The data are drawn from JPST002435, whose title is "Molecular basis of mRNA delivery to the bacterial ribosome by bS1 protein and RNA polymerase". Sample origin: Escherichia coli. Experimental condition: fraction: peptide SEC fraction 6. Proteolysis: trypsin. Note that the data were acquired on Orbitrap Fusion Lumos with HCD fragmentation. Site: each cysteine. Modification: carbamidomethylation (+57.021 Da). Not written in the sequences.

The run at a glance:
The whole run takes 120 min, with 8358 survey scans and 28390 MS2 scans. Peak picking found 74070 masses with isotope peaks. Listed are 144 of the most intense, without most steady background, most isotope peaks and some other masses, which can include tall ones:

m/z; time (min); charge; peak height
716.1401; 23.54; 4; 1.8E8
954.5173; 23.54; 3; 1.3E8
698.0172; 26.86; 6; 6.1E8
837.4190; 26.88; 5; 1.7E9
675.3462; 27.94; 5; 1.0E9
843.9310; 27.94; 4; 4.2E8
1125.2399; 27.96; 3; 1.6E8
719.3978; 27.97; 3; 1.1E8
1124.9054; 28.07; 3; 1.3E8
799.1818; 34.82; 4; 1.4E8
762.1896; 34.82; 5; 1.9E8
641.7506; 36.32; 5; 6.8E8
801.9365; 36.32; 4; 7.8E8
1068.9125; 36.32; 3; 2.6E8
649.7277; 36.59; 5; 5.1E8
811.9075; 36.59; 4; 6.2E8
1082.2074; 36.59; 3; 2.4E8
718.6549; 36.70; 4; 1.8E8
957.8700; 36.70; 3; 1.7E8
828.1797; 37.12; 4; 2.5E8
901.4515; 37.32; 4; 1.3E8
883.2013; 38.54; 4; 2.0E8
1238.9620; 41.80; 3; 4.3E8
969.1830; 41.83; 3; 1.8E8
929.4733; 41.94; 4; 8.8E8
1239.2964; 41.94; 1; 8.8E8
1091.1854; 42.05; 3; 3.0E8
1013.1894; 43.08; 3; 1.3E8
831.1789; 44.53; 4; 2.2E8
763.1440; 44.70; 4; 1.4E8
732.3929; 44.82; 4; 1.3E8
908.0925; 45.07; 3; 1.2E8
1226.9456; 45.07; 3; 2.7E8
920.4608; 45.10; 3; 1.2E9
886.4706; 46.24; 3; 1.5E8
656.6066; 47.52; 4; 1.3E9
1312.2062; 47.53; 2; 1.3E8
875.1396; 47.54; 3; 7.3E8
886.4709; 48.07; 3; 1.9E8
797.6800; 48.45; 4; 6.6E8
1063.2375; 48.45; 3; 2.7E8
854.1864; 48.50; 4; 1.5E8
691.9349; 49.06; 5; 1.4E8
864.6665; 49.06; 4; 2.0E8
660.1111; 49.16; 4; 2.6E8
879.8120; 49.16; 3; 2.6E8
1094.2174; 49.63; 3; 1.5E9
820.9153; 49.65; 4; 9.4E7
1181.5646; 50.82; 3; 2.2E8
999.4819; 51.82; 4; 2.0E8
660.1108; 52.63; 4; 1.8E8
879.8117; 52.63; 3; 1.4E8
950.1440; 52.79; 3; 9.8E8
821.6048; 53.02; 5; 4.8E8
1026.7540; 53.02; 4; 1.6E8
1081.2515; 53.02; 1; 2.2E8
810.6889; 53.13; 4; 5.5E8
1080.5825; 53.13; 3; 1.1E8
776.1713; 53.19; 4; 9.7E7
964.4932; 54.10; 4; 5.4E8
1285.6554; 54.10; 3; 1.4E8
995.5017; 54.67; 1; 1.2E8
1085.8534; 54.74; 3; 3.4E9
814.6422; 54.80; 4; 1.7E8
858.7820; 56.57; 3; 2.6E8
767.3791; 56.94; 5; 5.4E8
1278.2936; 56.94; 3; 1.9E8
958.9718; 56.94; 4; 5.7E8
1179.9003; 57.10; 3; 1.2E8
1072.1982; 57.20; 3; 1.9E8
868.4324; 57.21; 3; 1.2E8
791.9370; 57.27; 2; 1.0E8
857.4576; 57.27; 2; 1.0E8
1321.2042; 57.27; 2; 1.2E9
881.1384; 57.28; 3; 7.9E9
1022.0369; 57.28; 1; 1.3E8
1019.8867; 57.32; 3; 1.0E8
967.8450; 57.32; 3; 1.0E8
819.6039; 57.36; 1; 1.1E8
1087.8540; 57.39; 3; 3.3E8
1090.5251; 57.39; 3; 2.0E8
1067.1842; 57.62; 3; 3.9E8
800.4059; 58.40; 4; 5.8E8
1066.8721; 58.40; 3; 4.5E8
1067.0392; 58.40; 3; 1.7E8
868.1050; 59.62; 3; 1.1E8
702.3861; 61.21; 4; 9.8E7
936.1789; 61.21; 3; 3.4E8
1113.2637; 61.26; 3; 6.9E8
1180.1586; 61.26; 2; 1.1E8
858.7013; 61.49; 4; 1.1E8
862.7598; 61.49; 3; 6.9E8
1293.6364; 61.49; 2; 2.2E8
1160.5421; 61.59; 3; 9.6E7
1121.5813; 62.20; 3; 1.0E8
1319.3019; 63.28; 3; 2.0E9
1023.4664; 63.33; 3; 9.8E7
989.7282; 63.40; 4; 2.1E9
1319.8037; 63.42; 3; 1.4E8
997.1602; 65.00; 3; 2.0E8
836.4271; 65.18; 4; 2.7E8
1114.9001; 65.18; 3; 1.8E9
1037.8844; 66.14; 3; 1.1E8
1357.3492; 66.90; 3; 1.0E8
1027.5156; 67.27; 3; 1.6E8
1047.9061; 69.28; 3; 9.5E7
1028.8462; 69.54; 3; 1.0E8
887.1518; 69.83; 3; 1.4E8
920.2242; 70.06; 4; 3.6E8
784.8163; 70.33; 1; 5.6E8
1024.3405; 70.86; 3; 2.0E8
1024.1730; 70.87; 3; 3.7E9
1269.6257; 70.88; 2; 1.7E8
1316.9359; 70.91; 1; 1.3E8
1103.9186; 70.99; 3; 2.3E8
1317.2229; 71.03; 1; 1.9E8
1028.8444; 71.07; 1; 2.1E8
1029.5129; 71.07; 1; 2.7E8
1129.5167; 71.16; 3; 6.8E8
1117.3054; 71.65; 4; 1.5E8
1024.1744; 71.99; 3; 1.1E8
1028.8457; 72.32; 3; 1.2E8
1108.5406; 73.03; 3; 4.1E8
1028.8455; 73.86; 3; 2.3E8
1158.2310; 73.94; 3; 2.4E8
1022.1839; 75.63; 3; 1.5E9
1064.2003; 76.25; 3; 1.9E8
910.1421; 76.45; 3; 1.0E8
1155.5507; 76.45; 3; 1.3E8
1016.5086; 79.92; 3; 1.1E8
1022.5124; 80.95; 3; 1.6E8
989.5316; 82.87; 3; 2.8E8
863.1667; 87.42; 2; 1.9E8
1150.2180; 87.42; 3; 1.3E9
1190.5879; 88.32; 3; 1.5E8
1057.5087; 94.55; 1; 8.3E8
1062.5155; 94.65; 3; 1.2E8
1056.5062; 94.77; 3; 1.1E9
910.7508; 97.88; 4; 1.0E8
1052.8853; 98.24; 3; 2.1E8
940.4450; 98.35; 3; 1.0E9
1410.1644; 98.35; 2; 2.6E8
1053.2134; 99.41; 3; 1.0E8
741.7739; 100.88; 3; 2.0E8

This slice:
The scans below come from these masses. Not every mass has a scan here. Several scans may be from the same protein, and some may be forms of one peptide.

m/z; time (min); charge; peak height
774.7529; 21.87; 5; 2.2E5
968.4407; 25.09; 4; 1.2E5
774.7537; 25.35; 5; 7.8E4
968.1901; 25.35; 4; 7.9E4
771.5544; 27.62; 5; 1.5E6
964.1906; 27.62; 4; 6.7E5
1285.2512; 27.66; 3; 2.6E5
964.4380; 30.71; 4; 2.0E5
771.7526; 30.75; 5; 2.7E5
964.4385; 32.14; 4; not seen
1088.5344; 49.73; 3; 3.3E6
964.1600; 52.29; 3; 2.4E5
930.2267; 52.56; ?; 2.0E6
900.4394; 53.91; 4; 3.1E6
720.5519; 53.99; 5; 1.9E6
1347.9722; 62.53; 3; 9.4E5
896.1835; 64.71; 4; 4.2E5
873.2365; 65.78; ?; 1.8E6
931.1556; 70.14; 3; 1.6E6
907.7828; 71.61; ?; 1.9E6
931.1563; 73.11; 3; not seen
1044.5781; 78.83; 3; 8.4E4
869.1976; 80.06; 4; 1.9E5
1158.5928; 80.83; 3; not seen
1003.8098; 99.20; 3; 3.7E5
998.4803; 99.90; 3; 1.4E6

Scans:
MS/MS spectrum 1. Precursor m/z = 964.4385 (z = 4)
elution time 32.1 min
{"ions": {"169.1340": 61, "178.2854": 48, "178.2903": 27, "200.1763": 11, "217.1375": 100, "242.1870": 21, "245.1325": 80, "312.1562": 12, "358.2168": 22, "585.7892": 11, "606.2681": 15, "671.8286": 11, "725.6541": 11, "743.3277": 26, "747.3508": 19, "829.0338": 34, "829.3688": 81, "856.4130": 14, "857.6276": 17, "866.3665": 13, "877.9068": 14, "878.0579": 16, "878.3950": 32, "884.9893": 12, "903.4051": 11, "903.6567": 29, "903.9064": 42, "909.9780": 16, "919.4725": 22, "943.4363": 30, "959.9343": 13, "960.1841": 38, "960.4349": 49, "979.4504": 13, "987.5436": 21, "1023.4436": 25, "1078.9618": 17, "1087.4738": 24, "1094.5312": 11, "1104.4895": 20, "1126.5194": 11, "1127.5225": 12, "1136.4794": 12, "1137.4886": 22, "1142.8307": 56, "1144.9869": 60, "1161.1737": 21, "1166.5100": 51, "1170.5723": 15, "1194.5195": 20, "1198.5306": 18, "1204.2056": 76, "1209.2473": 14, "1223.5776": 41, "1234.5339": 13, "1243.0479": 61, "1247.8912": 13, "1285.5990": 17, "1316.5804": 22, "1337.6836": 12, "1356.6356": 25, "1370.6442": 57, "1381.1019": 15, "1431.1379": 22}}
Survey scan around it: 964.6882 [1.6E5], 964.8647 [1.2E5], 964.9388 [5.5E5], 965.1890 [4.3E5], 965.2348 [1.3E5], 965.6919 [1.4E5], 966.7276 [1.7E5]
Possible peptides:
1. LMLAN(deam)GQHEVEFPVDQCMNFHADNLSLHENGMR	0.85
2. LMLANGQ(deam)HEVEFPVDQCMNFHADNLSLHENGMR	0.05
From: L-serine dehydratase 2 (sdaB, P30744)
Peak assignments (first sequence): 217.1375 = a2; 245.1325 = b2; 312.1562 = internal PVD; 358.2168 = b3; 585.7892 = y10++; 606.2681 = y5; 743.3277 = y6; 747.3508 = y13++; 829.0338 = y21+++; 829.3688 = y21+++ isotope; 856.4130 = y7; 877.9068 = y15++; 878.0579 = y22+++; 878.3950 = y22+++ isotope; 903.4051 = y31++++; 903.6567 = y31++++ isotope; 903.9064 = y31++++ 2nd isotope; 943.4363 = y8; 959.9343 = parent-H2O++++; 960.1841 = parent-NH3++++; 960.4349 = parent-NH3++++ isotope; 1023.4436 = y17++; 1078.9618 = y18-NH3++; 1087.4738 = y18++; 1094.5312 = b10; 1104.4895 = y28+++; 1136.4794 = y19-NH3++; 1142.8307 = y29+++; 1144.9869 = y19++; 1166.5100 = y30+++; 1170.5723 = y10; 1194.5195 = y20++; 1204.2056 = y31+++; 1223.5776 = b11; 1234.5339 = y21-NH3++; 1243.0479 = y21++; 1247.8912 = y32+++; 1285.5990 = y11; 1316.5804 = y22++; 1356.6356 = y12; 1370.6442 = b12; 1381.1019 = y23++

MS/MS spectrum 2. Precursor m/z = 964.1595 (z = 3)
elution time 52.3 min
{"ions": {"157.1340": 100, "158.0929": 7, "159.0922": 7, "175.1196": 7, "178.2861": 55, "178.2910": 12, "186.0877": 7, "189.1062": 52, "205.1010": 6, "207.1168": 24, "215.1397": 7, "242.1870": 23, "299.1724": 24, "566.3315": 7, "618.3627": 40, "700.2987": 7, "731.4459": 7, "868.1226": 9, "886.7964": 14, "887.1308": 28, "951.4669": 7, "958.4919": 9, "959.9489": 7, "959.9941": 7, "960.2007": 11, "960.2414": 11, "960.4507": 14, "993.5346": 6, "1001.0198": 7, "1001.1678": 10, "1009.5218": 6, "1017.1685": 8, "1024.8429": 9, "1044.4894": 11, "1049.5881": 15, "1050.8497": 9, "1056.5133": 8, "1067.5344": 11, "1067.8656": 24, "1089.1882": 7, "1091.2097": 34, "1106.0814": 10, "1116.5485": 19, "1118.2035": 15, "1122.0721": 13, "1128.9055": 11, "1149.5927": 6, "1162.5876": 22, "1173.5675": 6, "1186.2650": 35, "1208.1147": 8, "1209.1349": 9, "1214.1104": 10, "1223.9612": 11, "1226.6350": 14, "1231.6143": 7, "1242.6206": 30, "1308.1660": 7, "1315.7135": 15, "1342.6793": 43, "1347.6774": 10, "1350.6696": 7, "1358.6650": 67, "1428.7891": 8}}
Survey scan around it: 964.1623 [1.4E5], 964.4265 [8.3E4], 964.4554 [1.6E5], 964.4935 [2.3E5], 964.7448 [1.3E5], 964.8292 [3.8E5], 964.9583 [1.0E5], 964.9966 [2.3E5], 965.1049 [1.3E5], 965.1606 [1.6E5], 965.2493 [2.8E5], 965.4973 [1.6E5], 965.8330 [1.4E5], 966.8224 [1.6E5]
Possible peptides: no peptide assigned

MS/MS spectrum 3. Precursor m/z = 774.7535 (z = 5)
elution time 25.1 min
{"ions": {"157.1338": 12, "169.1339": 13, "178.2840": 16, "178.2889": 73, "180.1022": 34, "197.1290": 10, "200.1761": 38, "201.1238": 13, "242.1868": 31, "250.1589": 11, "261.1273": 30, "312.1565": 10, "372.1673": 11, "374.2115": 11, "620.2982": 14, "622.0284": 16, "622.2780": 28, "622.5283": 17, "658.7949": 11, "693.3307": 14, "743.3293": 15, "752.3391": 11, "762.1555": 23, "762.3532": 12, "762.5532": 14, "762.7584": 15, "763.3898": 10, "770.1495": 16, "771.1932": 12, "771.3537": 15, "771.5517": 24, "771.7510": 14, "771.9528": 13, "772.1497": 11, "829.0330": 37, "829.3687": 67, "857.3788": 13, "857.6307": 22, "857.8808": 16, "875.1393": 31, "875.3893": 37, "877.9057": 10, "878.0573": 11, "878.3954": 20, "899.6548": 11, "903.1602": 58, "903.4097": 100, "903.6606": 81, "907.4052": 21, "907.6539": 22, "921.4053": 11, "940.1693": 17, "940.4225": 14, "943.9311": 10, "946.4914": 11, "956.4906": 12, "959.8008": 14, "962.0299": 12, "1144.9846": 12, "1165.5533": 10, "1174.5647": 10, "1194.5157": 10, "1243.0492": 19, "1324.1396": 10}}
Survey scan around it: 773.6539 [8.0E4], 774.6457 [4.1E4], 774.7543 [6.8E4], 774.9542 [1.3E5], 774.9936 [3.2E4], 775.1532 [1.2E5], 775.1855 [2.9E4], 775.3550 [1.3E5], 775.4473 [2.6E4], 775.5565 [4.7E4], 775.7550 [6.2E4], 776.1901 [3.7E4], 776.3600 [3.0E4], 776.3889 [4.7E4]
Compared with scan 1, the neutral mass is about 15.01 Da heavier. Recurring here: scan 1's y6, y15++, y19++, y20++, y21++, y21+++ and y22+++.
Possible peptides:
1. LM(ox)LANGQHEVEFPVDQCMNFHADNLSLHENGMR	0.90
From: L-serine dehydratase 2 (sdaB, P30744)
Peak assignments: 197.1290 = b2-CH4SO; 261.1273 = b2; 372.1673 = y6++; 374.2115 = b3; 693.3307 = b12++; 743.3293 = y6; 771.3537 = parent-NH3^5; 771.5517 = parent-NH3^5 isotope; 771.7510 = parent-NH3^5 2nd isotope; 771.9528 = parent-NH3^5 3rd isotope; 829.0330 = y21+++; 829.3687 = y21+++ isotope; 877.9057 = y15++; 878.0573 = y22+++; 878.3954 = y22+++ isotope; 1144.9846 = y19++; 1194.5157 = y20++; 1243.0492 = y21++

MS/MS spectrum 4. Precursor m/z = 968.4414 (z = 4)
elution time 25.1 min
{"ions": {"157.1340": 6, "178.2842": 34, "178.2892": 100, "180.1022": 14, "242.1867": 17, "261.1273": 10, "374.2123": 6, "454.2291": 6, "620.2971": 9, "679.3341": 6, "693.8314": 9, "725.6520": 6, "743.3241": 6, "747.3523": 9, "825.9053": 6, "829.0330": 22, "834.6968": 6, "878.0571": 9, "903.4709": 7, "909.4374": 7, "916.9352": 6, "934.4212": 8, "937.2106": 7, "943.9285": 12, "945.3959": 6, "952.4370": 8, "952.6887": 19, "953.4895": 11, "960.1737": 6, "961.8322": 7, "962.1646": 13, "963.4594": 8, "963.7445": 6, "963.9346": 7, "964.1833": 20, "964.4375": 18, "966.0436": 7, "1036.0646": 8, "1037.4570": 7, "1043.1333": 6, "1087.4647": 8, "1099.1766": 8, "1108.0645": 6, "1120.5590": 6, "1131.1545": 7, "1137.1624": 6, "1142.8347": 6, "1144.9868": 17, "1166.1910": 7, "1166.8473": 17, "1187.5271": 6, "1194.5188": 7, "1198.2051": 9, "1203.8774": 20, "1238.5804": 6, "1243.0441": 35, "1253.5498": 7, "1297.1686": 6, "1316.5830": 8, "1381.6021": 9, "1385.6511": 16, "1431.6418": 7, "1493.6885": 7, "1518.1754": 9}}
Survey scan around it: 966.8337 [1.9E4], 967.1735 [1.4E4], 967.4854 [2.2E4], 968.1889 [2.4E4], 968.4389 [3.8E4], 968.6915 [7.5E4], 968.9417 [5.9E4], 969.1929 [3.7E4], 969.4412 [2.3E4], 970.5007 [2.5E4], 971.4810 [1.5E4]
Possible peptides:
1. LM(ox)LANGQHEVEFPVDQCMNFHADNLSLHENGMR at M+1	0.90
From: L-serine dehydratase 2 (sdaB, P30744)
Peak assignments: 261.1273 = b2; 374.2123 = b3; 743.3241 = y6; 747.3523 = y13++; 829.0330 = y21+++; 878.0571 = y22+++; 934.4212 = y16-H2O++; 963.9346 = parent-NH3++++; 964.1833 = parent-NH3++++ isotope; 964.4375 = parent-NH3++++ 2nd isotope; 1043.1333 = b27+++; 1087.4647 = y18++; 1144.9868 = y19++; 1166.1910 = y30+++; 1194.5188 = y20++; 1203.8774 = y31+++; 1238.5804 = b11; 1243.0441 = y21++; 1316.5830 = y22++; 1385.6511 = b12; 1493.6885 = y13

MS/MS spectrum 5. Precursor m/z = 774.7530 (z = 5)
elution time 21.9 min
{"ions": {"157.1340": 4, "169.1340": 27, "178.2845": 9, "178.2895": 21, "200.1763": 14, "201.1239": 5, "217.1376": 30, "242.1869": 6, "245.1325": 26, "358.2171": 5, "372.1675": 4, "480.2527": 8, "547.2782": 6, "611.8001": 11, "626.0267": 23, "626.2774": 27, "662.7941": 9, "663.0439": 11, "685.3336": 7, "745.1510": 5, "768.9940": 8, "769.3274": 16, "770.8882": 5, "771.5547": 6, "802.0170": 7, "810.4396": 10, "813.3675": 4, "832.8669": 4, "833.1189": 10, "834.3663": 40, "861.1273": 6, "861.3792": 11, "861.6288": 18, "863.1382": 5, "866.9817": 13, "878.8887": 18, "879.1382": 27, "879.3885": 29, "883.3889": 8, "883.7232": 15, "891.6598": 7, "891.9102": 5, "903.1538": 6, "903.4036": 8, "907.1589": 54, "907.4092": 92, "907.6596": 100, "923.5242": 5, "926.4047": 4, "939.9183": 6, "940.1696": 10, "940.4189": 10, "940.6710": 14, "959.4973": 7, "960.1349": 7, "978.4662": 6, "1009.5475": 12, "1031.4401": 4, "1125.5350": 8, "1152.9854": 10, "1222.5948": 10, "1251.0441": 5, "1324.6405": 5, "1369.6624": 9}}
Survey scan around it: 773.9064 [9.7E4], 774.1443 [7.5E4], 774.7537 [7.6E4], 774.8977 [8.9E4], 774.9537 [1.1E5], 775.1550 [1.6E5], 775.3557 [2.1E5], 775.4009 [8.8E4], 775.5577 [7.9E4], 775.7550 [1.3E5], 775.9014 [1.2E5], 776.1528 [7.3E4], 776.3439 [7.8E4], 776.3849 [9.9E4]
Possible peptides:
1. LMLANGQHEVEFPVDQCM(ox)NFHADNLSLHENGMR	0.75
2. LMLANGQHEVEFPVDQCMNFHADNLSLHENGM(ox)R	0.15
From: L-serine dehydratase 2 (sdaB, P30744)
Peak assignments (first sequence): 217.1376 = a2; 245.1325 = b2; 358.2171 = b3; 372.1675 = y6++; 547.2782 = b10++; 611.8001 = b11++; 685.3336 = b12++; 768.9940 = y19+++; 769.3274 = y19+++ isotope; 802.0170 = y20+++; 834.3663 = y21+++; 883.3889 = y22+++; 883.7232 = y22+++ isotope; 926.4047 = y23+++; 1031.4401 = y17++; 1152.9854 = y19++; 1222.5948 = b11; 1251.0441 = y21++; 1369.6624 = b12

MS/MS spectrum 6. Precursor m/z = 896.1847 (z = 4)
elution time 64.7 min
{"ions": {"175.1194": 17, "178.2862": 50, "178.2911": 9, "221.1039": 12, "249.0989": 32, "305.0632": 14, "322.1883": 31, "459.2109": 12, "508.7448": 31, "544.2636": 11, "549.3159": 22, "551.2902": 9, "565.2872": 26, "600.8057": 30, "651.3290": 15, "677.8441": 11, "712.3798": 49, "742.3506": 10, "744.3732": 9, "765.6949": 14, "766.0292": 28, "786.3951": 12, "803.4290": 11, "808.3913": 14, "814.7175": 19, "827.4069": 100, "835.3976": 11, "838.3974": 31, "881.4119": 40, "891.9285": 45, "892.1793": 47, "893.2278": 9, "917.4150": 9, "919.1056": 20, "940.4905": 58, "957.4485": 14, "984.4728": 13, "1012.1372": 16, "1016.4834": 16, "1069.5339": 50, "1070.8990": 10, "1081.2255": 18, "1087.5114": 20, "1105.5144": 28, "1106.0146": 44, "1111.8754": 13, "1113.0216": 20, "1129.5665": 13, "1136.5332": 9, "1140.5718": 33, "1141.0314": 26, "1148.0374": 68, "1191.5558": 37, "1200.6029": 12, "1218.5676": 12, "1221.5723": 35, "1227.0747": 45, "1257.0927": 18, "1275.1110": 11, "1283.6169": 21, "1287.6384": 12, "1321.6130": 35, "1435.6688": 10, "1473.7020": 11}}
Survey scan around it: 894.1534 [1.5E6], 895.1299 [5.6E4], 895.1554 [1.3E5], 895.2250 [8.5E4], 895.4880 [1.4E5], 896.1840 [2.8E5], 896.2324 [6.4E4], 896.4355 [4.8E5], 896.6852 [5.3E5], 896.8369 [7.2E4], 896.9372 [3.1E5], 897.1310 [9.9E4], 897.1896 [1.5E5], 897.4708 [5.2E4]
Possible peptides:
1. (pyro)-QHPDKAQEVLATANEVADHADAFAELDYNIFR	0.99
From: Fatty acid metabolism regulator protein (fadR, P0A8V8)
Peak assignments: 175.1194 = y1; 221.1039 = a2; 249.0989 = b2; 322.1883 = y2; 459.2109 = b8++; 508.7448 = b9++; 549.3159 = y4; 565.2872 = b10++; 600.8057 = b11++; 651.3290 = b12++; 677.8441 = b13-H2O++; 712.3798 = y5; 765.6949 = b22+++; 766.0292 = b22+++ isotope; 808.3913 = b15++; 814.7175 = b23+++; 827.4069 = y6; 838.3974 = b24+++; 881.4119 = b25+++; 891.9285 = parent-NH3++++; 892.1793 = parent-NH3++++ isotope; 917.4150 = b8; 919.1056 = b26+++; 940.4905 = y7; 957.4485 = b27+++; 1016.4834 = b9; 1069.5339 = y8; 1087.5114 = b30+++; 1105.5144 = y19++; 1106.0146 = y19++ isotope; 1111.8754 = y30+++; 1129.5665 = b10; 1136.5332 = b31+++; 1140.5718 = y9; 1141.0314 = y20++; 1148.0374 = b22++; 1191.5558 = y21++; 1200.6029 = b11; 1218.5676 = y22-NH3++; 1221.5723 = b23++; 1227.0747 = y22++; 1257.0927 = b24++; 1275.1110 = y23-NH3++; 1283.6169 = y23++; 1287.6384 = y10; 1321.6130 = b25++; 1435.6688 = b27++; 1473.7020 = y12

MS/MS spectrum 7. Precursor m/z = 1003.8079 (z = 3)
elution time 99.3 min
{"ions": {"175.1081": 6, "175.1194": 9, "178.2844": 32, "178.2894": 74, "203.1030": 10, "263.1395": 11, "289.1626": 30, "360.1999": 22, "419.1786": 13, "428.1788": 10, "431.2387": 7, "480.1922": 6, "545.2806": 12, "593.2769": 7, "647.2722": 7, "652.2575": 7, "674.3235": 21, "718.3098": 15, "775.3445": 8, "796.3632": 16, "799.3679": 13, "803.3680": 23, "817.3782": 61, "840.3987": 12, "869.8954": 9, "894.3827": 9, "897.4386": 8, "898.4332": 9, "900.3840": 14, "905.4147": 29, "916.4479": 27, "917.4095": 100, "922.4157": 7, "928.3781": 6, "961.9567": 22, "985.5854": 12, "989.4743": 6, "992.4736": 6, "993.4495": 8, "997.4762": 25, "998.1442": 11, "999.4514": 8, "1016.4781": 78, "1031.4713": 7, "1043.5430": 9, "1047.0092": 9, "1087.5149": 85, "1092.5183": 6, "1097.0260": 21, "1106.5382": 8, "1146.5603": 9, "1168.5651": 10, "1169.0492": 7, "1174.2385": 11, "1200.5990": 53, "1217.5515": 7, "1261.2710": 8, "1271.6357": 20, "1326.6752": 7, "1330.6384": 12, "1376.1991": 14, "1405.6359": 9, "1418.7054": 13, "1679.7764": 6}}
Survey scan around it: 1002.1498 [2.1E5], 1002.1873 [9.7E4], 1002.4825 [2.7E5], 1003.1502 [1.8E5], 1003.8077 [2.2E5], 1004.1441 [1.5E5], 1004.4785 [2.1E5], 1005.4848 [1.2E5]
Possible peptides:
1. TTTDPMAVVDWINM(ox)FALAVNEENAAGGR	0.99
From: L-serine dehydratase 2 (sdaB, P30744)
Peak assignments: 175.1081 = a2; 175.1194 = y1; 203.1030 = b2; 289.1626 = y3; 360.1999 = y4; 419.1786 = b4; 431.2387 = y5; 480.1922 = internal NM(ox)FA; 545.2806 = y6; 647.2722 = b6; 674.3235 = y7; 718.3098 = b7; 799.3679 = b8-H2O; 803.3680 = y8; 817.3782 = b8; 840.3987 = y16++; 898.4332 = b9-H2O; 900.3840 = y9-NH3; 916.4479 = b9; 917.4095 = y9; 999.4514 = y10-NH3; 1016.4781 = y10; 1031.4713 = b10; 1087.5149 = y11; 1097.0260 = y20++; 1146.5603 = y21++; 1200.5990 = y12; 1217.5515 = b11; 1271.6357 = y13; 1330.6384 = b12; 1418.7054 = y14; 1679.7764 = y16

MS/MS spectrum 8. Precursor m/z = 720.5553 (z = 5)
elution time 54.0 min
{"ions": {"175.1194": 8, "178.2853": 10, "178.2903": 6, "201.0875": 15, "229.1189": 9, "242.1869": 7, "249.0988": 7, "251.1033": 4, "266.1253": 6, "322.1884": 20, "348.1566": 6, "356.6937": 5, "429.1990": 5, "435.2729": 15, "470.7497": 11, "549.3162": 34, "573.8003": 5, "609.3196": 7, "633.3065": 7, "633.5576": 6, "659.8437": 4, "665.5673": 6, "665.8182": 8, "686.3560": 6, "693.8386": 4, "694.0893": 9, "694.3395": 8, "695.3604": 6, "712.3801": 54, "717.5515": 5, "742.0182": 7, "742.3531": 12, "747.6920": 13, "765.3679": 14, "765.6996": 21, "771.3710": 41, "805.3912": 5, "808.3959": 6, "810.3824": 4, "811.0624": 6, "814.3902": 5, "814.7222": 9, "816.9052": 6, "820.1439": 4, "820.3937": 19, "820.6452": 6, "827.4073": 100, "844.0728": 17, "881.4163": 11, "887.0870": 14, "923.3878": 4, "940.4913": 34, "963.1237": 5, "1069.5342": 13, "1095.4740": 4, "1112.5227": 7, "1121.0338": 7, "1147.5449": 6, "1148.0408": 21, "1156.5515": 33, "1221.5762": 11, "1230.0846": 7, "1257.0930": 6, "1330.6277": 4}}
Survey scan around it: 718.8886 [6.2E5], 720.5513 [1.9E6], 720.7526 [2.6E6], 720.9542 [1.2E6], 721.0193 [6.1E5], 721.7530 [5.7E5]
Against scan 6, the neutral mass is about 17.03 Da heavier. The peaks in common include scan 6's y1, y2, y4, y5, y6, y7 and y8. Shifted by that mass, divided by the ion's charge: that scan's b2 to 266.1253, b10++ to 573.8003, b11++ to 609.3196, b12++ to 659.8437, b15++ to 816.9052.
Possible peptides:
1. QHPDKAQEVLATANEVADHADAFAELDYNIFR	0.99
From: Fatty acid metabolism regulator protein (fadR, P0A8V8)
Peak assignments: 175.1194 = y1; 201.0875 = internal AE; 229.1189 = internal EV; 249.0988 = b2-NH3; 266.1253 = b2; 322.1884 = y2; 348.1566 = internal FAE; 356.6937 = y5++; 429.1990 = internal AELD; 435.2729 = y3; 470.7497 = y7++; 549.3162 = y4; 573.8003 = b10++; 609.3196 = b11++; 659.8437 = b12++; 686.3560 = b13-H2O++; 695.3604 = b13++; 712.3801 = y5; 747.6920 = b21+++; 771.3710 = b22+++; 805.3912 = b7; 808.3959 = b15-NH3++; 810.3824 = y6-NH3; 816.9052 = b15++; 820.3937 = b23+++; 827.4073 = y6; 844.0728 = b24+++; 887.0870 = b25+++; 940.4913 = y7; 963.1237 = b27+++; 1069.5342 = y8; 1112.5227 = b21-NH3++; 1121.0338 = b21++; 1147.5449 = b22-H2O++; 1148.0408 = b22-NH3++; 1156.5515 = b22++; 1221.5762 = b23-NH3++; 1230.0846 = b23++; 1257.0930 = b24-NH3++

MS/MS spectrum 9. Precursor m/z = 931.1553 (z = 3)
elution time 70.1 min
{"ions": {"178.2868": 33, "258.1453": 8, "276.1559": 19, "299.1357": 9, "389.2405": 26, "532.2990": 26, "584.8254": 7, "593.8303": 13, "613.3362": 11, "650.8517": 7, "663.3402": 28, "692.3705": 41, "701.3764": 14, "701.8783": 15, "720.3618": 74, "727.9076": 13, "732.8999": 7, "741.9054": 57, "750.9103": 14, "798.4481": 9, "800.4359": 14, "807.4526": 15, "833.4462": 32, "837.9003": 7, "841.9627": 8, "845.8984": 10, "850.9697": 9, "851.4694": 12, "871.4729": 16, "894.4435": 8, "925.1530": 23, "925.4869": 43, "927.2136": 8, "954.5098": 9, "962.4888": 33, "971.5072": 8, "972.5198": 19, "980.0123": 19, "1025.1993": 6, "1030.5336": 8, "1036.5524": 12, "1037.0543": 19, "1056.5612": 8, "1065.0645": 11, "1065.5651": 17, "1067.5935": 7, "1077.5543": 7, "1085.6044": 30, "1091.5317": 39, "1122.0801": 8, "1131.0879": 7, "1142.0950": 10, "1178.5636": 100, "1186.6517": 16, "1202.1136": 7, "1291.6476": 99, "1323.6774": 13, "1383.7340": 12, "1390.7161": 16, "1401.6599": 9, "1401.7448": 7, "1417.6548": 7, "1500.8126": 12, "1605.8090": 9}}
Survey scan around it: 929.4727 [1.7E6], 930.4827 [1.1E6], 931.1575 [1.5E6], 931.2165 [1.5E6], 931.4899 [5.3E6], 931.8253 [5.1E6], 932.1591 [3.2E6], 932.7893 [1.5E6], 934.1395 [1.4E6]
Possible peptides:
1. GKPQNLRSPHQASVLGIGFCPEDRK	0.50
2. GKPQNLRSPHAQSVLGIGFCPEDRK	0.10
From: Galactofuranose transporter ATP-binding protein YtfR (ytfR, P63299), if the peptide is right
Peak assignments (first sequence): 258.1453 = internal ASV; 613.3362 = b11-H2O++; 692.3705 = b13-H2O++; 701.3764 = b13++; 701.8783 = b13++ isotope; 741.9054 = b14-H2O++; 750.9103 = b14++; 798.4481 = b15-H2O++; 807.4526 = b15++; 925.1530 = parent-H2O+++; 925.4869 = parent-NH3+++; 1065.5651 = b20-H2O++; 1077.5543 = y19++; 1178.5636 = y10; 1291.6476 = y11; 1383.7340 = b13-H2O; 1390.7161 = y12; 1401.7448 = b13; 1500.8126 = b14

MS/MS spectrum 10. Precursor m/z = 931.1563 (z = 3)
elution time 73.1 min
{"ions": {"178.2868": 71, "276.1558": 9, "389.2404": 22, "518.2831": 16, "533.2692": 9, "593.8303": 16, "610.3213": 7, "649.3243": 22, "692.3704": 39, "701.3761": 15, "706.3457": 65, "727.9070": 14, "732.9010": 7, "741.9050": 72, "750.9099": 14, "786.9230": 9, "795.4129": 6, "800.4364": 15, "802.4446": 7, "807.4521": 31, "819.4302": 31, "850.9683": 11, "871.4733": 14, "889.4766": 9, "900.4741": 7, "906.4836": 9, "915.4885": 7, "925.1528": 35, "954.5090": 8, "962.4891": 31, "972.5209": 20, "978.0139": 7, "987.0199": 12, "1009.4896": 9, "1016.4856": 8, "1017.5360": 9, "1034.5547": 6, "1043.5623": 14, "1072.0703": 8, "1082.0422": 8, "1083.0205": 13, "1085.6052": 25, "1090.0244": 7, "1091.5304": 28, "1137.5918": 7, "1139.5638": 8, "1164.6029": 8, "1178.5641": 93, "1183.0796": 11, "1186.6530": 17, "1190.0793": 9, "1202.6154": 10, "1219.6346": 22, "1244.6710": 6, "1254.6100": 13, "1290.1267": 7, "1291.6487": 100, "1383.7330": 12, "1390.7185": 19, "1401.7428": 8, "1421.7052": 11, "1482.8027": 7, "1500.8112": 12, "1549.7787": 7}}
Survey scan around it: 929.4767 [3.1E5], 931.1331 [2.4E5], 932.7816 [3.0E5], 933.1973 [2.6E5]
Possible peptides:
1. GKPQNLRSPHQASVLGIGFCPEDRK	0.55
From: Galactofuranose transporter ATP-binding protein YtfR (ytfR, P63299), if the peptide is right
Peak assignments: 692.3704 = b13-H2O++; 701.3761 = b13++; 741.9050 = b14-H2O++; 750.9099 = b14++; 807.4521 = b15++; 925.1528 = parent-H2O+++; 1178.5641 = y10; 1291.6487 = y11; 1383.7330 = b13-H2O; 1390.7185 = y12; 1401.7428 = b13; 1482.8027 = b14-H2O; 1500.8112 = b14

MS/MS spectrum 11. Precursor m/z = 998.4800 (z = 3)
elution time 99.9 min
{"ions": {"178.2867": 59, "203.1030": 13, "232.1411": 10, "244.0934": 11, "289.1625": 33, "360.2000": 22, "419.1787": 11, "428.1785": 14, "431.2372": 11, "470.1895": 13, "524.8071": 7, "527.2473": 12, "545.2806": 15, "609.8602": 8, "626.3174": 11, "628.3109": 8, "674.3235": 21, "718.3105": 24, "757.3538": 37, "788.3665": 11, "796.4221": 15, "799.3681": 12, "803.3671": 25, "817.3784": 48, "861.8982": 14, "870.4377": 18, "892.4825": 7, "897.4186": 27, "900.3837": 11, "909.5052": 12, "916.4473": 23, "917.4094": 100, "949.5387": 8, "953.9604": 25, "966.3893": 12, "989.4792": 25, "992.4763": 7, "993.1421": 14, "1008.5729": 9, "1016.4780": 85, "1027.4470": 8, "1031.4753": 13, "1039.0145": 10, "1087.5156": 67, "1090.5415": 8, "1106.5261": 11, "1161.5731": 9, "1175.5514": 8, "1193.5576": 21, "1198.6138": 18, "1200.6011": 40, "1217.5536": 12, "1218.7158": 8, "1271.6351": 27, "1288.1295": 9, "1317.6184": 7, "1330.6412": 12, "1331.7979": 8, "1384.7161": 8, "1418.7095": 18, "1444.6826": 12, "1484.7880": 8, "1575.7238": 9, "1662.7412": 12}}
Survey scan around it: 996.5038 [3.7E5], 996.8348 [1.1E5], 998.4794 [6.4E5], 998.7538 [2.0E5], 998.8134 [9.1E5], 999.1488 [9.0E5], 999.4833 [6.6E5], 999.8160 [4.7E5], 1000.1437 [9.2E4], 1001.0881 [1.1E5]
Relative to scan 7, the neutral mass is about 15.98 Da lighter. Shared peaks include that scan's y7, y8, y9, y10, y11, y12, y13 and y14.
Possible peptides:
1. TTTDPMAVVDWINMFALAVNEENAAGGR	0.99
From: L-serine dehydratase 2 (sdaB, P30744)
Peak assignments: 203.1030 = b2; 232.1411 = y2; 244.0934 = internal NE; 289.1625 = y3; 360.2000 = y4; 419.1787 = b4; 431.2372 = y5; 545.2806 = y6; 674.3235 = y7; 718.3105 = b7; 799.3681 = b8-H2O; 803.3671 = y8; 817.3784 = b8; 900.3837 = y9-NH3; 916.4473 = b9; 917.4094 = y9; 992.4763 = parent-H2O+++; 1016.4780 = y10; 1031.4753 = b10; 1087.5156 = y11; 1200.6011 = y12; 1217.5536 = b11; 1271.6351 = y13; 1288.1295 = y24++; 1330.6412 = b12; 1418.7095 = y14; 1444.6826 = b13; 1575.7238 = b14

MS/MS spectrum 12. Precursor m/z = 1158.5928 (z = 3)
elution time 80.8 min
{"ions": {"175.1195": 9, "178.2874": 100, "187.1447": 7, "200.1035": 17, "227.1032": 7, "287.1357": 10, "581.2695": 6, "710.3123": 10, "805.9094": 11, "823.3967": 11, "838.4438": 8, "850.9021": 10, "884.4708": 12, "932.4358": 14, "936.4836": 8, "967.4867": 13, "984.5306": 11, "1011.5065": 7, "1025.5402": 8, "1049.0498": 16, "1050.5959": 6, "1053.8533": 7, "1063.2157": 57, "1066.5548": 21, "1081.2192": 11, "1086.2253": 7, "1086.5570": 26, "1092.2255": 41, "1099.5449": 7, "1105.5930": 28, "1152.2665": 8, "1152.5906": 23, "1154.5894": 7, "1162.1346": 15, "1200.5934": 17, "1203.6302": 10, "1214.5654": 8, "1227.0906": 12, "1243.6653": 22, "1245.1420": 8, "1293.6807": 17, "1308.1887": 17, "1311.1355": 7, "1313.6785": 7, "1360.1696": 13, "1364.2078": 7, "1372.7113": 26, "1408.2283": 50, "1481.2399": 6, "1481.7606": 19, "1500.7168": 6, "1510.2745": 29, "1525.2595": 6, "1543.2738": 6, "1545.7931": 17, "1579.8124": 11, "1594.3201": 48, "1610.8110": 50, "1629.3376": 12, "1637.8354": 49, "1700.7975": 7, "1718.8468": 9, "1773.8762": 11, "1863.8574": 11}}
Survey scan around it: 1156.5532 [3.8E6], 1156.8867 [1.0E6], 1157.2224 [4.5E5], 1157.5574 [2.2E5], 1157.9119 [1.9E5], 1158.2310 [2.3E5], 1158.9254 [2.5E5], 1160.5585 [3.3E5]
Possible peptides:
1. AQSPAGFAEEYIIESIWNNRFPPGTILPAER	0.99
From: Fatty acid metabolism regulator protein (fadR, P0A8V8)
Peak assignments: 175.1195 = y1; 200.1035 = b2; 287.1357 = b3; 884.4708 = y15++; 984.5306 = y17++; 1049.0498 = y18++; 1050.5959 = y10; 1063.2157 = y28+++; 1092.2255 = y29+++; 1105.5930 = y19++; 1152.5906 = parent-H2O+++; 1162.1346 = y20++; 1243.6653 = y21++; 1308.1887 = y22++; 1364.2078 = y23-NH3++; 1372.7113 = y23++; 1408.2283 = y24++; 1481.7606 = y25++; 1510.2745 = y26++; 1545.7931 = y27++; 1594.3201 = y28++; 1637.8354 = y29++

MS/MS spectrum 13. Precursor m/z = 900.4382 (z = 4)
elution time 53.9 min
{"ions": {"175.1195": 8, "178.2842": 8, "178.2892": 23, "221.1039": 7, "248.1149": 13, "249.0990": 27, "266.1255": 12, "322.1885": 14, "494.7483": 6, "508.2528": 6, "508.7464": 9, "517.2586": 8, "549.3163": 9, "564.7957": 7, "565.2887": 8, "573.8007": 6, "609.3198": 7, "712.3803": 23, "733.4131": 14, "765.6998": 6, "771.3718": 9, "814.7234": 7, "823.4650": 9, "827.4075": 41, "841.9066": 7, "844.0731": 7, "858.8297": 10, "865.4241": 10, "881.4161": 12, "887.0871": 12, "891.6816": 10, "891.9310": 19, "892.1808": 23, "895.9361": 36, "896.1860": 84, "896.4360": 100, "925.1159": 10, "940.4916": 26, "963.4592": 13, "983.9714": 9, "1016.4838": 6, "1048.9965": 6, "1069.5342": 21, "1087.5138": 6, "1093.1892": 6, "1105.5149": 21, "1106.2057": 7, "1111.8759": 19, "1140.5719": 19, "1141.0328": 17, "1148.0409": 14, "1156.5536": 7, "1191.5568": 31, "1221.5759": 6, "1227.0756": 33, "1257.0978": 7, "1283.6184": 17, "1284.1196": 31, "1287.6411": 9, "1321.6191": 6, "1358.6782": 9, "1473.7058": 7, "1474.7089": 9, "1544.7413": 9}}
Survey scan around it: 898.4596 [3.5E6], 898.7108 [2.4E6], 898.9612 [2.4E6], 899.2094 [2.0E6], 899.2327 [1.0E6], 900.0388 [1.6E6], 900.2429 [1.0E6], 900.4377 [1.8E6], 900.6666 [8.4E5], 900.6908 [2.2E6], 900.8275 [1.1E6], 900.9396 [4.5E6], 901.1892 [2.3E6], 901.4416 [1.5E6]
The same neutral mass as scan 8, in a different charge state and at about the same time. Recurring here: scan 8's b25+++, y1, y2, y4, y5, y6, y7 and y8.
Possible peptides:
1. QHPDKAQEVLATANEVADHADAFAELDYNIFR	0.99
From: Fatty acid metabolism regulator protein (fadR, P0A8V8)
Peak assignments: 175.1195 = y1; 248.1149 = b2-H2O; 249.0990 = b2-NH3; 266.1255 = b2; 322.1885 = y2; 508.2528 = b9-H2O++; 508.7464 = b9-NH3++; 517.2586 = b9++; 549.3163 = y4; 564.7957 = b10-H2O++; 565.2887 = b10-NH3++; 573.8007 = b10++; 609.3198 = b11++; 712.3803 = y5; 771.3718 = b22+++; 827.4075 = y6; 844.0731 = b24+++; 887.0871 = b25+++; 895.9361 = parent-H2O++++; 896.1860 = parent-NH3++++; 896.4360 = parent-NH3++++ isotope; 940.4916 = y7; 983.9714 = y17++; 1016.4838 = b9-NH3; 1069.5342 = y8; 1093.1892 = b30+++; 1105.5149 = y19++; 1111.8759 = y30+++; 1140.5719 = y9; 1141.0328 = y20++; 1148.0409 = b22-NH3++; 1156.5536 = b22++; 1191.5568 = y21++; 1221.5759 = b23-NH3++; 1227.0756 = y22++; 1257.0978 = b24-NH3++; 1283.6184 = y23++; 1284.1196 = y23++ isotope; 1287.6411 = y10; 1321.6191 = b25-NH3++; 1358.6782 = y11; 1473.7058 = y12; 1474.7089 = y12 isotope; 1544.7413 = y13

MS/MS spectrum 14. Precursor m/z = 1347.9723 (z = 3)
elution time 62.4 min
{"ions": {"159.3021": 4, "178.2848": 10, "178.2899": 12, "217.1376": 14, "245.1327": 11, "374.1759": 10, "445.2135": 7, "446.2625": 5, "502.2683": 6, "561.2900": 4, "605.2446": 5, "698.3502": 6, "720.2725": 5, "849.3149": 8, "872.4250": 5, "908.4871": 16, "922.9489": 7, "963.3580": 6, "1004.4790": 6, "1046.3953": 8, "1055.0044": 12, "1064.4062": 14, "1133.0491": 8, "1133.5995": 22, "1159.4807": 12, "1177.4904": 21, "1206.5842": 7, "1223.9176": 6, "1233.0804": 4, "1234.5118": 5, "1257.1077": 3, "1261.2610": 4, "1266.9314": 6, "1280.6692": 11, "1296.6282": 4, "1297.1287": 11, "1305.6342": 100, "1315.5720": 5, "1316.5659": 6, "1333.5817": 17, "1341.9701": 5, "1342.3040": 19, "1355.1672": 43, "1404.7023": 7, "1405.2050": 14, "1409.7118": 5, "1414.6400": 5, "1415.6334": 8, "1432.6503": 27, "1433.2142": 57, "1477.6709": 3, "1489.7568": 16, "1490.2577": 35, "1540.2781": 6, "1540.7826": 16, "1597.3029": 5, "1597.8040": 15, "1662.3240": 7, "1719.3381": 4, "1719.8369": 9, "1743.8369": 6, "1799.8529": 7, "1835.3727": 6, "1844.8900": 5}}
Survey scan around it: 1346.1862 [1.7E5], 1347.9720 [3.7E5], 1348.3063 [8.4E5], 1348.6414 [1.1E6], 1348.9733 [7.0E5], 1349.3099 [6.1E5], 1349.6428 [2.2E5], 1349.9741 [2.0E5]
Possible peptides:
1. MIEACDENTIGVVPTFGVTYTGNYEFPQPLHDALDK	0.99
From: Glutamate decarboxylase alpha (gadA, P58228) (or a close relative)
Peak assignments: 217.1376 = a2; 245.1327 = b2; 374.1759 = b3; 445.2135 = b4; 446.2625 = y4; 502.2683 = internal PTFGV; 561.2900 = y5; 605.2446 = b5; 698.3502 = y6; 720.2725 = b6; 849.3149 = b7; 872.4250 = y15++; 908.4871 = y8; 922.9489 = y16++; 963.3580 = b8; 1004.4790 = y17++; 1046.3953 = b9-H2O; 1055.0044 = y18++; 1064.4062 = b9; 1133.0491 = y20++; 1133.5995 = y10; 1159.4807 = b10-H2O; 1177.4904 = b10; 1206.5842 = y21++; 1234.5118 = b11; 1257.1077 = y22++; 1280.6692 = y11; 1296.6282 = y23-H2O++; 1297.1287 = y23-NH3++; 1305.6342 = y23++; 1315.5720 = b12-H2O; 1316.5659 = b12-NH3; 1333.5817 = b12; 1341.9701 = parent-H2O+++; 1342.3040 = parent-NH3+++; 1355.1672 = y24++; 1404.7023 = y25++; 1405.2050 = y25++ isotope; 1409.7118 = y12; 1414.6400 = b13-H2O; 1415.6334 = b13-NH3; 1432.6503 = b13; 1433.2142 = y26++; 1489.7568 = y27++; 1490.2577 = y27++ isotope; 1540.2781 = y28++; 1540.7826 = y28++ isotope; 1597.3029 = y29++; 1597.8040 = y29++ isotope; 1719.3381 = y31++; 1719.8369 = y31++ isotope; 1743.8369 = y15; 1844.8900 = y16

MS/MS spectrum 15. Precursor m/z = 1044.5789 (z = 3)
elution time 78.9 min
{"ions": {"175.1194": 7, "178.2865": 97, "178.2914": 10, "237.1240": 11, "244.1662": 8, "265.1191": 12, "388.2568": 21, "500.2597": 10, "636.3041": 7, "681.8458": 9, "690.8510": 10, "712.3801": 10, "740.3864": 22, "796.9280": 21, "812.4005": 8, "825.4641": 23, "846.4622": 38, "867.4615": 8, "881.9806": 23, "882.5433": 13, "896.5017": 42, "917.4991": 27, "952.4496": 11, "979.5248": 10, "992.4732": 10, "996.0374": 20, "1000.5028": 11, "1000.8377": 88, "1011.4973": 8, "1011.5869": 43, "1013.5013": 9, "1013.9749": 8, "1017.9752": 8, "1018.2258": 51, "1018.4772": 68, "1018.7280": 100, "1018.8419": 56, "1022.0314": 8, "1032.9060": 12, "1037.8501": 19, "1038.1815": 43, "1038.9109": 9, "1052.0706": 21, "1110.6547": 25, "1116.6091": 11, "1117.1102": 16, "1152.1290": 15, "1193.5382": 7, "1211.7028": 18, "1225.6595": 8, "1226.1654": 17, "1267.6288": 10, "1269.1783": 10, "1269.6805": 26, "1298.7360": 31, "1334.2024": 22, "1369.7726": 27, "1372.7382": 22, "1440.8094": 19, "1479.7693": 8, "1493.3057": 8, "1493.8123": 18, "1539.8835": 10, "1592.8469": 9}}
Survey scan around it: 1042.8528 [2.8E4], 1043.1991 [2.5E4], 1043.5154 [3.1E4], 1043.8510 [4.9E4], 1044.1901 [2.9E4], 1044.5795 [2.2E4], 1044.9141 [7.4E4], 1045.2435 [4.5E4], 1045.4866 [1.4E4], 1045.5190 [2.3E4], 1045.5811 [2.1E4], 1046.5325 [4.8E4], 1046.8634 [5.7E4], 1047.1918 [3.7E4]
Possible peptides:
1. HIYAQVIAPNGSEVLVAASTVEKAIAE(-h2o)QLK	0.70
From: Large ribosomal subunit protein uL18 (rplR, P0C020), if the peptide is right
Peak assignments: 388.2568 = y3; 681.8458 = b13-H2O++; 690.8510 = b13++; 712.3801 = b6; 740.3864 = b14++; 796.9280 = b15++; 825.4641 = b7; 846.4622 = b16++; 881.9806 = b17++; 882.5433 = y8; 896.5017 = b8; 917.4991 = b18++; 1011.5869 = y9; 1038.9109 = parent-NH3+++; 1052.0706 = b21-H2O++; 1110.6547 = y10; 1211.7028 = y11; 1298.7360 = y12; 1369.7726 = y13; 1372.7382 = b27++; 1440.8094 = y14; 1479.7693 = b14; 1493.3057 = b29++; 1493.8123 = b29++ isotope; 1539.8835 = y15; 1592.8469 = b15

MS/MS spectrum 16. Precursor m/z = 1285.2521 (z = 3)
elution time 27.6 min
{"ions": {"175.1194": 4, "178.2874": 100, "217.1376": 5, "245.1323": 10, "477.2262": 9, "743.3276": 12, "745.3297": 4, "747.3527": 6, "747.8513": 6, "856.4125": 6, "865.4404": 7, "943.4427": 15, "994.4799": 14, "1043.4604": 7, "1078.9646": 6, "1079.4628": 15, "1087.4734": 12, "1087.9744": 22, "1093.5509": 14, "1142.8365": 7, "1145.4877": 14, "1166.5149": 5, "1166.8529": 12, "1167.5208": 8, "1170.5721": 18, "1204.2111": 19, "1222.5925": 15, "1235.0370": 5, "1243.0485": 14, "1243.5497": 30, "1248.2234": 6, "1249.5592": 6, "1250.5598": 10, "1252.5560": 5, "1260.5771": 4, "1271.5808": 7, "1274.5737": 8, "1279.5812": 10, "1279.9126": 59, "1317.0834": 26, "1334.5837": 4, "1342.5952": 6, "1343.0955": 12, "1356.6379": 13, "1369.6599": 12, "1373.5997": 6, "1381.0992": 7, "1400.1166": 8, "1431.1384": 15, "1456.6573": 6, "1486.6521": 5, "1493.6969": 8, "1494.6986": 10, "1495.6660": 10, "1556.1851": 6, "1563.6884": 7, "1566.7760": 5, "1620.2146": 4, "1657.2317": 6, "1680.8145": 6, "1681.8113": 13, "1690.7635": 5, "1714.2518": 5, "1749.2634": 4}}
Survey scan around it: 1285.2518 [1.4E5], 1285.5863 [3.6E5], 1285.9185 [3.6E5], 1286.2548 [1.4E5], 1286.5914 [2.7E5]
Compared with scan 1, the neutral mass is about 0.99 Da lighter. The peaks in common include that scan's y7, y8, y10, y12, y13++, y18++, y21++ and y23++. Moved by the same mass: scan 1's b10 to 1093.5509, b11 to 1222.5925, b12 to 1369.6599.
Possible peptides:
1. LMLANGQHEVEFPVDQCMNFHADNLSLHENGMR	0.99
From: L-serine dehydratase 2 (sdaB, P30744)
Peak assignments: 175.1194 = y1; 217.1376 = a2; 245.1323 = b2; 477.2262 = y4; 743.3276 = y6; 747.3527 = y13++; 747.8513 = y13++ isotope; 856.4125 = y7; 865.4404 = b8; 943.4427 = y8; 994.4799 = b9; 1078.9646 = y18-NH3++; 1087.4734 = y18++; 1087.9744 = y18++ isotope; 1093.5509 = b10; 1170.5721 = y10; 1222.5925 = b11; 1243.0485 = y21++; 1243.5497 = y21++ isotope; 1249.5592 = b21++; 1279.5812 = parent-NH3+++; 1342.5952 = b23++; 1343.0955 = b23++ isotope; 1356.6379 = y12; 1369.6599 = b12; 1381.0992 = y23++; 1486.6521 = y25-NH3++; 1493.6969 = y13; 1494.6986 = y13 isotope; 1563.6884 = y26++; 1680.8145 = b15

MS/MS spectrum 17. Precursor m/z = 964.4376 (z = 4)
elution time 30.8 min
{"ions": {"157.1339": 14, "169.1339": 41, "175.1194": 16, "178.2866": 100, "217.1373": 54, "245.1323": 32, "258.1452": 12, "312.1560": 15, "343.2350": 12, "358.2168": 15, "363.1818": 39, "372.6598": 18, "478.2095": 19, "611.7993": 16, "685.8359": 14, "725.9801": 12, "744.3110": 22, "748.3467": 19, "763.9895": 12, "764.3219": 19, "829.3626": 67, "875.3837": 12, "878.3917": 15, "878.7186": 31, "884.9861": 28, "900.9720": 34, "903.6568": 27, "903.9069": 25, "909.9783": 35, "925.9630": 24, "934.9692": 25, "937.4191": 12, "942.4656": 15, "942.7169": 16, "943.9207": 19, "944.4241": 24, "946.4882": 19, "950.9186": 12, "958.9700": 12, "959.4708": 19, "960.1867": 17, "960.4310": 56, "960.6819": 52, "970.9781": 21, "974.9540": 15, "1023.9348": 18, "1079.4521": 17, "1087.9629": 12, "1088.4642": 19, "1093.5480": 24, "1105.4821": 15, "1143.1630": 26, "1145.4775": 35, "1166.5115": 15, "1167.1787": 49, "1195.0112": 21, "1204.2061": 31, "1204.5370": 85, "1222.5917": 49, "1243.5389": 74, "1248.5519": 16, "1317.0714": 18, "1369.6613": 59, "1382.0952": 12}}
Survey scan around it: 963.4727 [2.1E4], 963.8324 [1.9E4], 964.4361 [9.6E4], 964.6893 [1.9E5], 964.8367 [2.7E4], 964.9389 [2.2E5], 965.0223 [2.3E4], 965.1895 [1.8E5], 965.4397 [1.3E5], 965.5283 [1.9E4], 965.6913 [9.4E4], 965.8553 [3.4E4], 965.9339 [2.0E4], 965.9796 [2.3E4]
Same precursor as scan 1. A modification may sit on another residue here, which would move the fragments between the two sites. Shared peaks include that scan's b2, b3, y30+++ and y31+++.
Possible peptides:
1. LMLANGQHEVEFPVDQCMNFHADNLSLHEN(deam)GMR	0.98
From: L-serine dehydratase 2 (sdaB, P30744)
Peak assignments: 175.1194 = y1; 217.1373 = a2; 245.1323 = b2; 312.1560 = internal PVD; 358.2168 = b3; 363.1818 = y3; 372.6598 = y6++; 478.2095 = y4; 611.7993 = b11++; 744.3110 = y6; 763.9895 = y19+++; 764.3219 = y19+++ isotope; 829.3626 = y21+++; 878.3917 = y15++; 943.9207 = y16++; 944.4241 = y8; 960.1867 = parent-NH3++++; 960.4310 = parent-NH3++++ isotope; 960.6819 = parent-NH3++++ 2nd isotope; 1023.9348 = y17++; 1079.4521 = y18-NH3++; 1087.9629 = y18++; 1088.4642 = y18++ isotope; 1093.5480 = b10; 1145.4775 = y19++; 1166.5115 = y30+++; 1195.0112 = y20++; 1204.2061 = y31+++; 1204.5370 = y31+++ isotope; 1222.5917 = b11; 1243.5389 = y21++; 1317.0714 = y22++; 1369.6613 = b12

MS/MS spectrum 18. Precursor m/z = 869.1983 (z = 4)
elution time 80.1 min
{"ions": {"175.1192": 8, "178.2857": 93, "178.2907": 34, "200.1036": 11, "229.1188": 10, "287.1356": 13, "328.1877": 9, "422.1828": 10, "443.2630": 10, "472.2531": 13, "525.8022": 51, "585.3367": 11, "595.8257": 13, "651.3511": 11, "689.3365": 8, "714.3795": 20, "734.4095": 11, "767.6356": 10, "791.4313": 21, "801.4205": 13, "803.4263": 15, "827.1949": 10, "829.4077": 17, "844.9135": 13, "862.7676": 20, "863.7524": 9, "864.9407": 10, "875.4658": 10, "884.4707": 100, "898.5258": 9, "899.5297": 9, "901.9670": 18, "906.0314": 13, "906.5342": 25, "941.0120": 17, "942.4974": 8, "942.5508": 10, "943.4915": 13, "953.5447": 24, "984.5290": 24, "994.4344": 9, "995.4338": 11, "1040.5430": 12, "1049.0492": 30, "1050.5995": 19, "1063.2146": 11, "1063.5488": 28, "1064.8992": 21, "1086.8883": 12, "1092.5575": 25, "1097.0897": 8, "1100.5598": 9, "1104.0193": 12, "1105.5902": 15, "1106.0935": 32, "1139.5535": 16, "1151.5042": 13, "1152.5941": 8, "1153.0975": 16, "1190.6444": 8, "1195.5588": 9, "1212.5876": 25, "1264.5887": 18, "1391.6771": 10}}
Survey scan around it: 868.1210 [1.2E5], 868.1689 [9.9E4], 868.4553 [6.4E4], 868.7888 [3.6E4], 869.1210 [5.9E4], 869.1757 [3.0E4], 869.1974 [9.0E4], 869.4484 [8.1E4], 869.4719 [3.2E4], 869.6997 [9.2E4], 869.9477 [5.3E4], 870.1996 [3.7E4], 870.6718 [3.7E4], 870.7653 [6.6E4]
Same neutral mass as scan 12, in a different charge state. Shared peaks include that scan's b3, y1, y10, y15++, y17++, y18++, y19++ and y28+++.
Possible peptides:
1. AQSPAGFAEEYIIESIWNNRFPPGTILPAER	0.99
From: Fatty acid metabolism regulator protein (fadR, P0A8V8)
Peak assignments: 175.1192 = y1; 200.1036 = b2; 287.1356 = b3; 472.2531 = y4; 525.8022 = y10++; 585.3367 = y5; 734.4095 = y13++; 791.4313 = y14++; 864.9407 = parent-NH3++++; 875.4658 = y15-H2O++; 884.4707 = y15++; 941.0120 = y16++; 953.5447 = y9; 984.5290 = y17++; 1040.5430 = y18-NH3++; 1049.0492 = y18++; 1050.5995 = y10; 1063.2146 = y28+++; 1063.5488 = y28+++ isotope; 1105.5902 = y19++; 1106.0935 = y19++ isotope; 1151.5042 = b11; 1212.5876 = b21++; 1264.5887 = b12

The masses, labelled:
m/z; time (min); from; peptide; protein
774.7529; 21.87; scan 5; LMLANGQHEVEFPVDQCM(ox)NFHADNLSLHENGMR (site uncertain); sdaB
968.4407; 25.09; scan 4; LM(ox)LANGQHEVEFPVDQCMNFHADNLSLHENGMR at M+1; sdaB
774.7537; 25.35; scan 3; LM(ox)LANGQHEVEFPVDQCMNFHADNLSLHENGMR; sdaB
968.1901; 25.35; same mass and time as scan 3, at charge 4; LM(ox)LANGQHEVEFPVDQCMNFHADNLSLHENGMR; sdaB
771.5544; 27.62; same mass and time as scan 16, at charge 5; LMLANGQHEVEFPVDQCMNFHADNLSLHENGMR; sdaB
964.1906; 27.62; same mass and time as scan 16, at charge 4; LMLANGQHEVEFPVDQCMNFHADNLSLHENGMR; sdaB
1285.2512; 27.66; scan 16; LMLANGQHEVEFPVDQCMNFHADNLSLHENGMR; sdaB
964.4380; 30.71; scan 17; LMLANGQHEVEFPVDQCMNFHADNLSLHEN(deam)GMR; sdaB
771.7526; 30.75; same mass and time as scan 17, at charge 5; LMLANGQHEVEFPVDQCMNFHADNLSLHEN(deam)GMR; sdaB
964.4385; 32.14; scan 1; LMLAN(deam)GQHEVEFPVDQCMNFHADNLSLHENGMR (site uncertain); sdaB
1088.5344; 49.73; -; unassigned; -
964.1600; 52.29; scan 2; unassigned; -
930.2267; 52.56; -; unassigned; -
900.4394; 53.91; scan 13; QHPDKAQEVLATANEVADHADAFAELDYNIFR; fadR
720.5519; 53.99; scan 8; QHPDKAQEVLATANEVADHADAFAELDYNIFR; fadR
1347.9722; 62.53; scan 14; MIEACDENTIGVVPTFGVTYTGNYEFPQPLHDALDK; gadA (or a close relative)
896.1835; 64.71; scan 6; (pyro)-QHPDKAQEVLATANEVADHADAFAELDYNIFR; fadR
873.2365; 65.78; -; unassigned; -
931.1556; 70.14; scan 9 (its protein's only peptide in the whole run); GKPQNLRSPHQASVLGIGFCPEDRK (uncertain); ytfR, if the peptide is right (rests on one peptide)
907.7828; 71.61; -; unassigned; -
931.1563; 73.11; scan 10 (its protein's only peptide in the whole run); GKPQNLRSPHQASVLGIGFCPEDRK (uncertain); ytfR, if the peptide is right (rests on one peptide)
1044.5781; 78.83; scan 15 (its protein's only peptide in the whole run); HIYAQVIAPNGSEVLVAASTVEKAIAE(-h2o)QLK (uncertain); rplR, if the peptide is right (rests on one peptide)
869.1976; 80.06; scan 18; AQSPAGFAEEYIIESIWNNRFPPGTILPAER; fadR
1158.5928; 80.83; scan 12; AQSPAGFAEEYIIESIWNNRFPPGTILPAER; fadR
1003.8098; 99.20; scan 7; TTTDPMAVVDWINM(ox)FALAVNEENAAGGR; sdaB
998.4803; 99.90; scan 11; TTTDPMAVVDWINMFALAVNEENAAGGR; sdaB

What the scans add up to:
- Scans 1, 3, 4, 5, 7, 11, 16 and 17: 2 peptides of L-serine dehydratase 2 (sdaB, P30744). These scans cover residues 96-128 and 253-280 of its 455 residues.
- Scans 6, 8, 12, 13 and 18: 2 peptides of Fatty acid metabolism regulator protein (fadR, P0A8V8). These scans cover residues 5-35 and 119-150 of its 239 residues.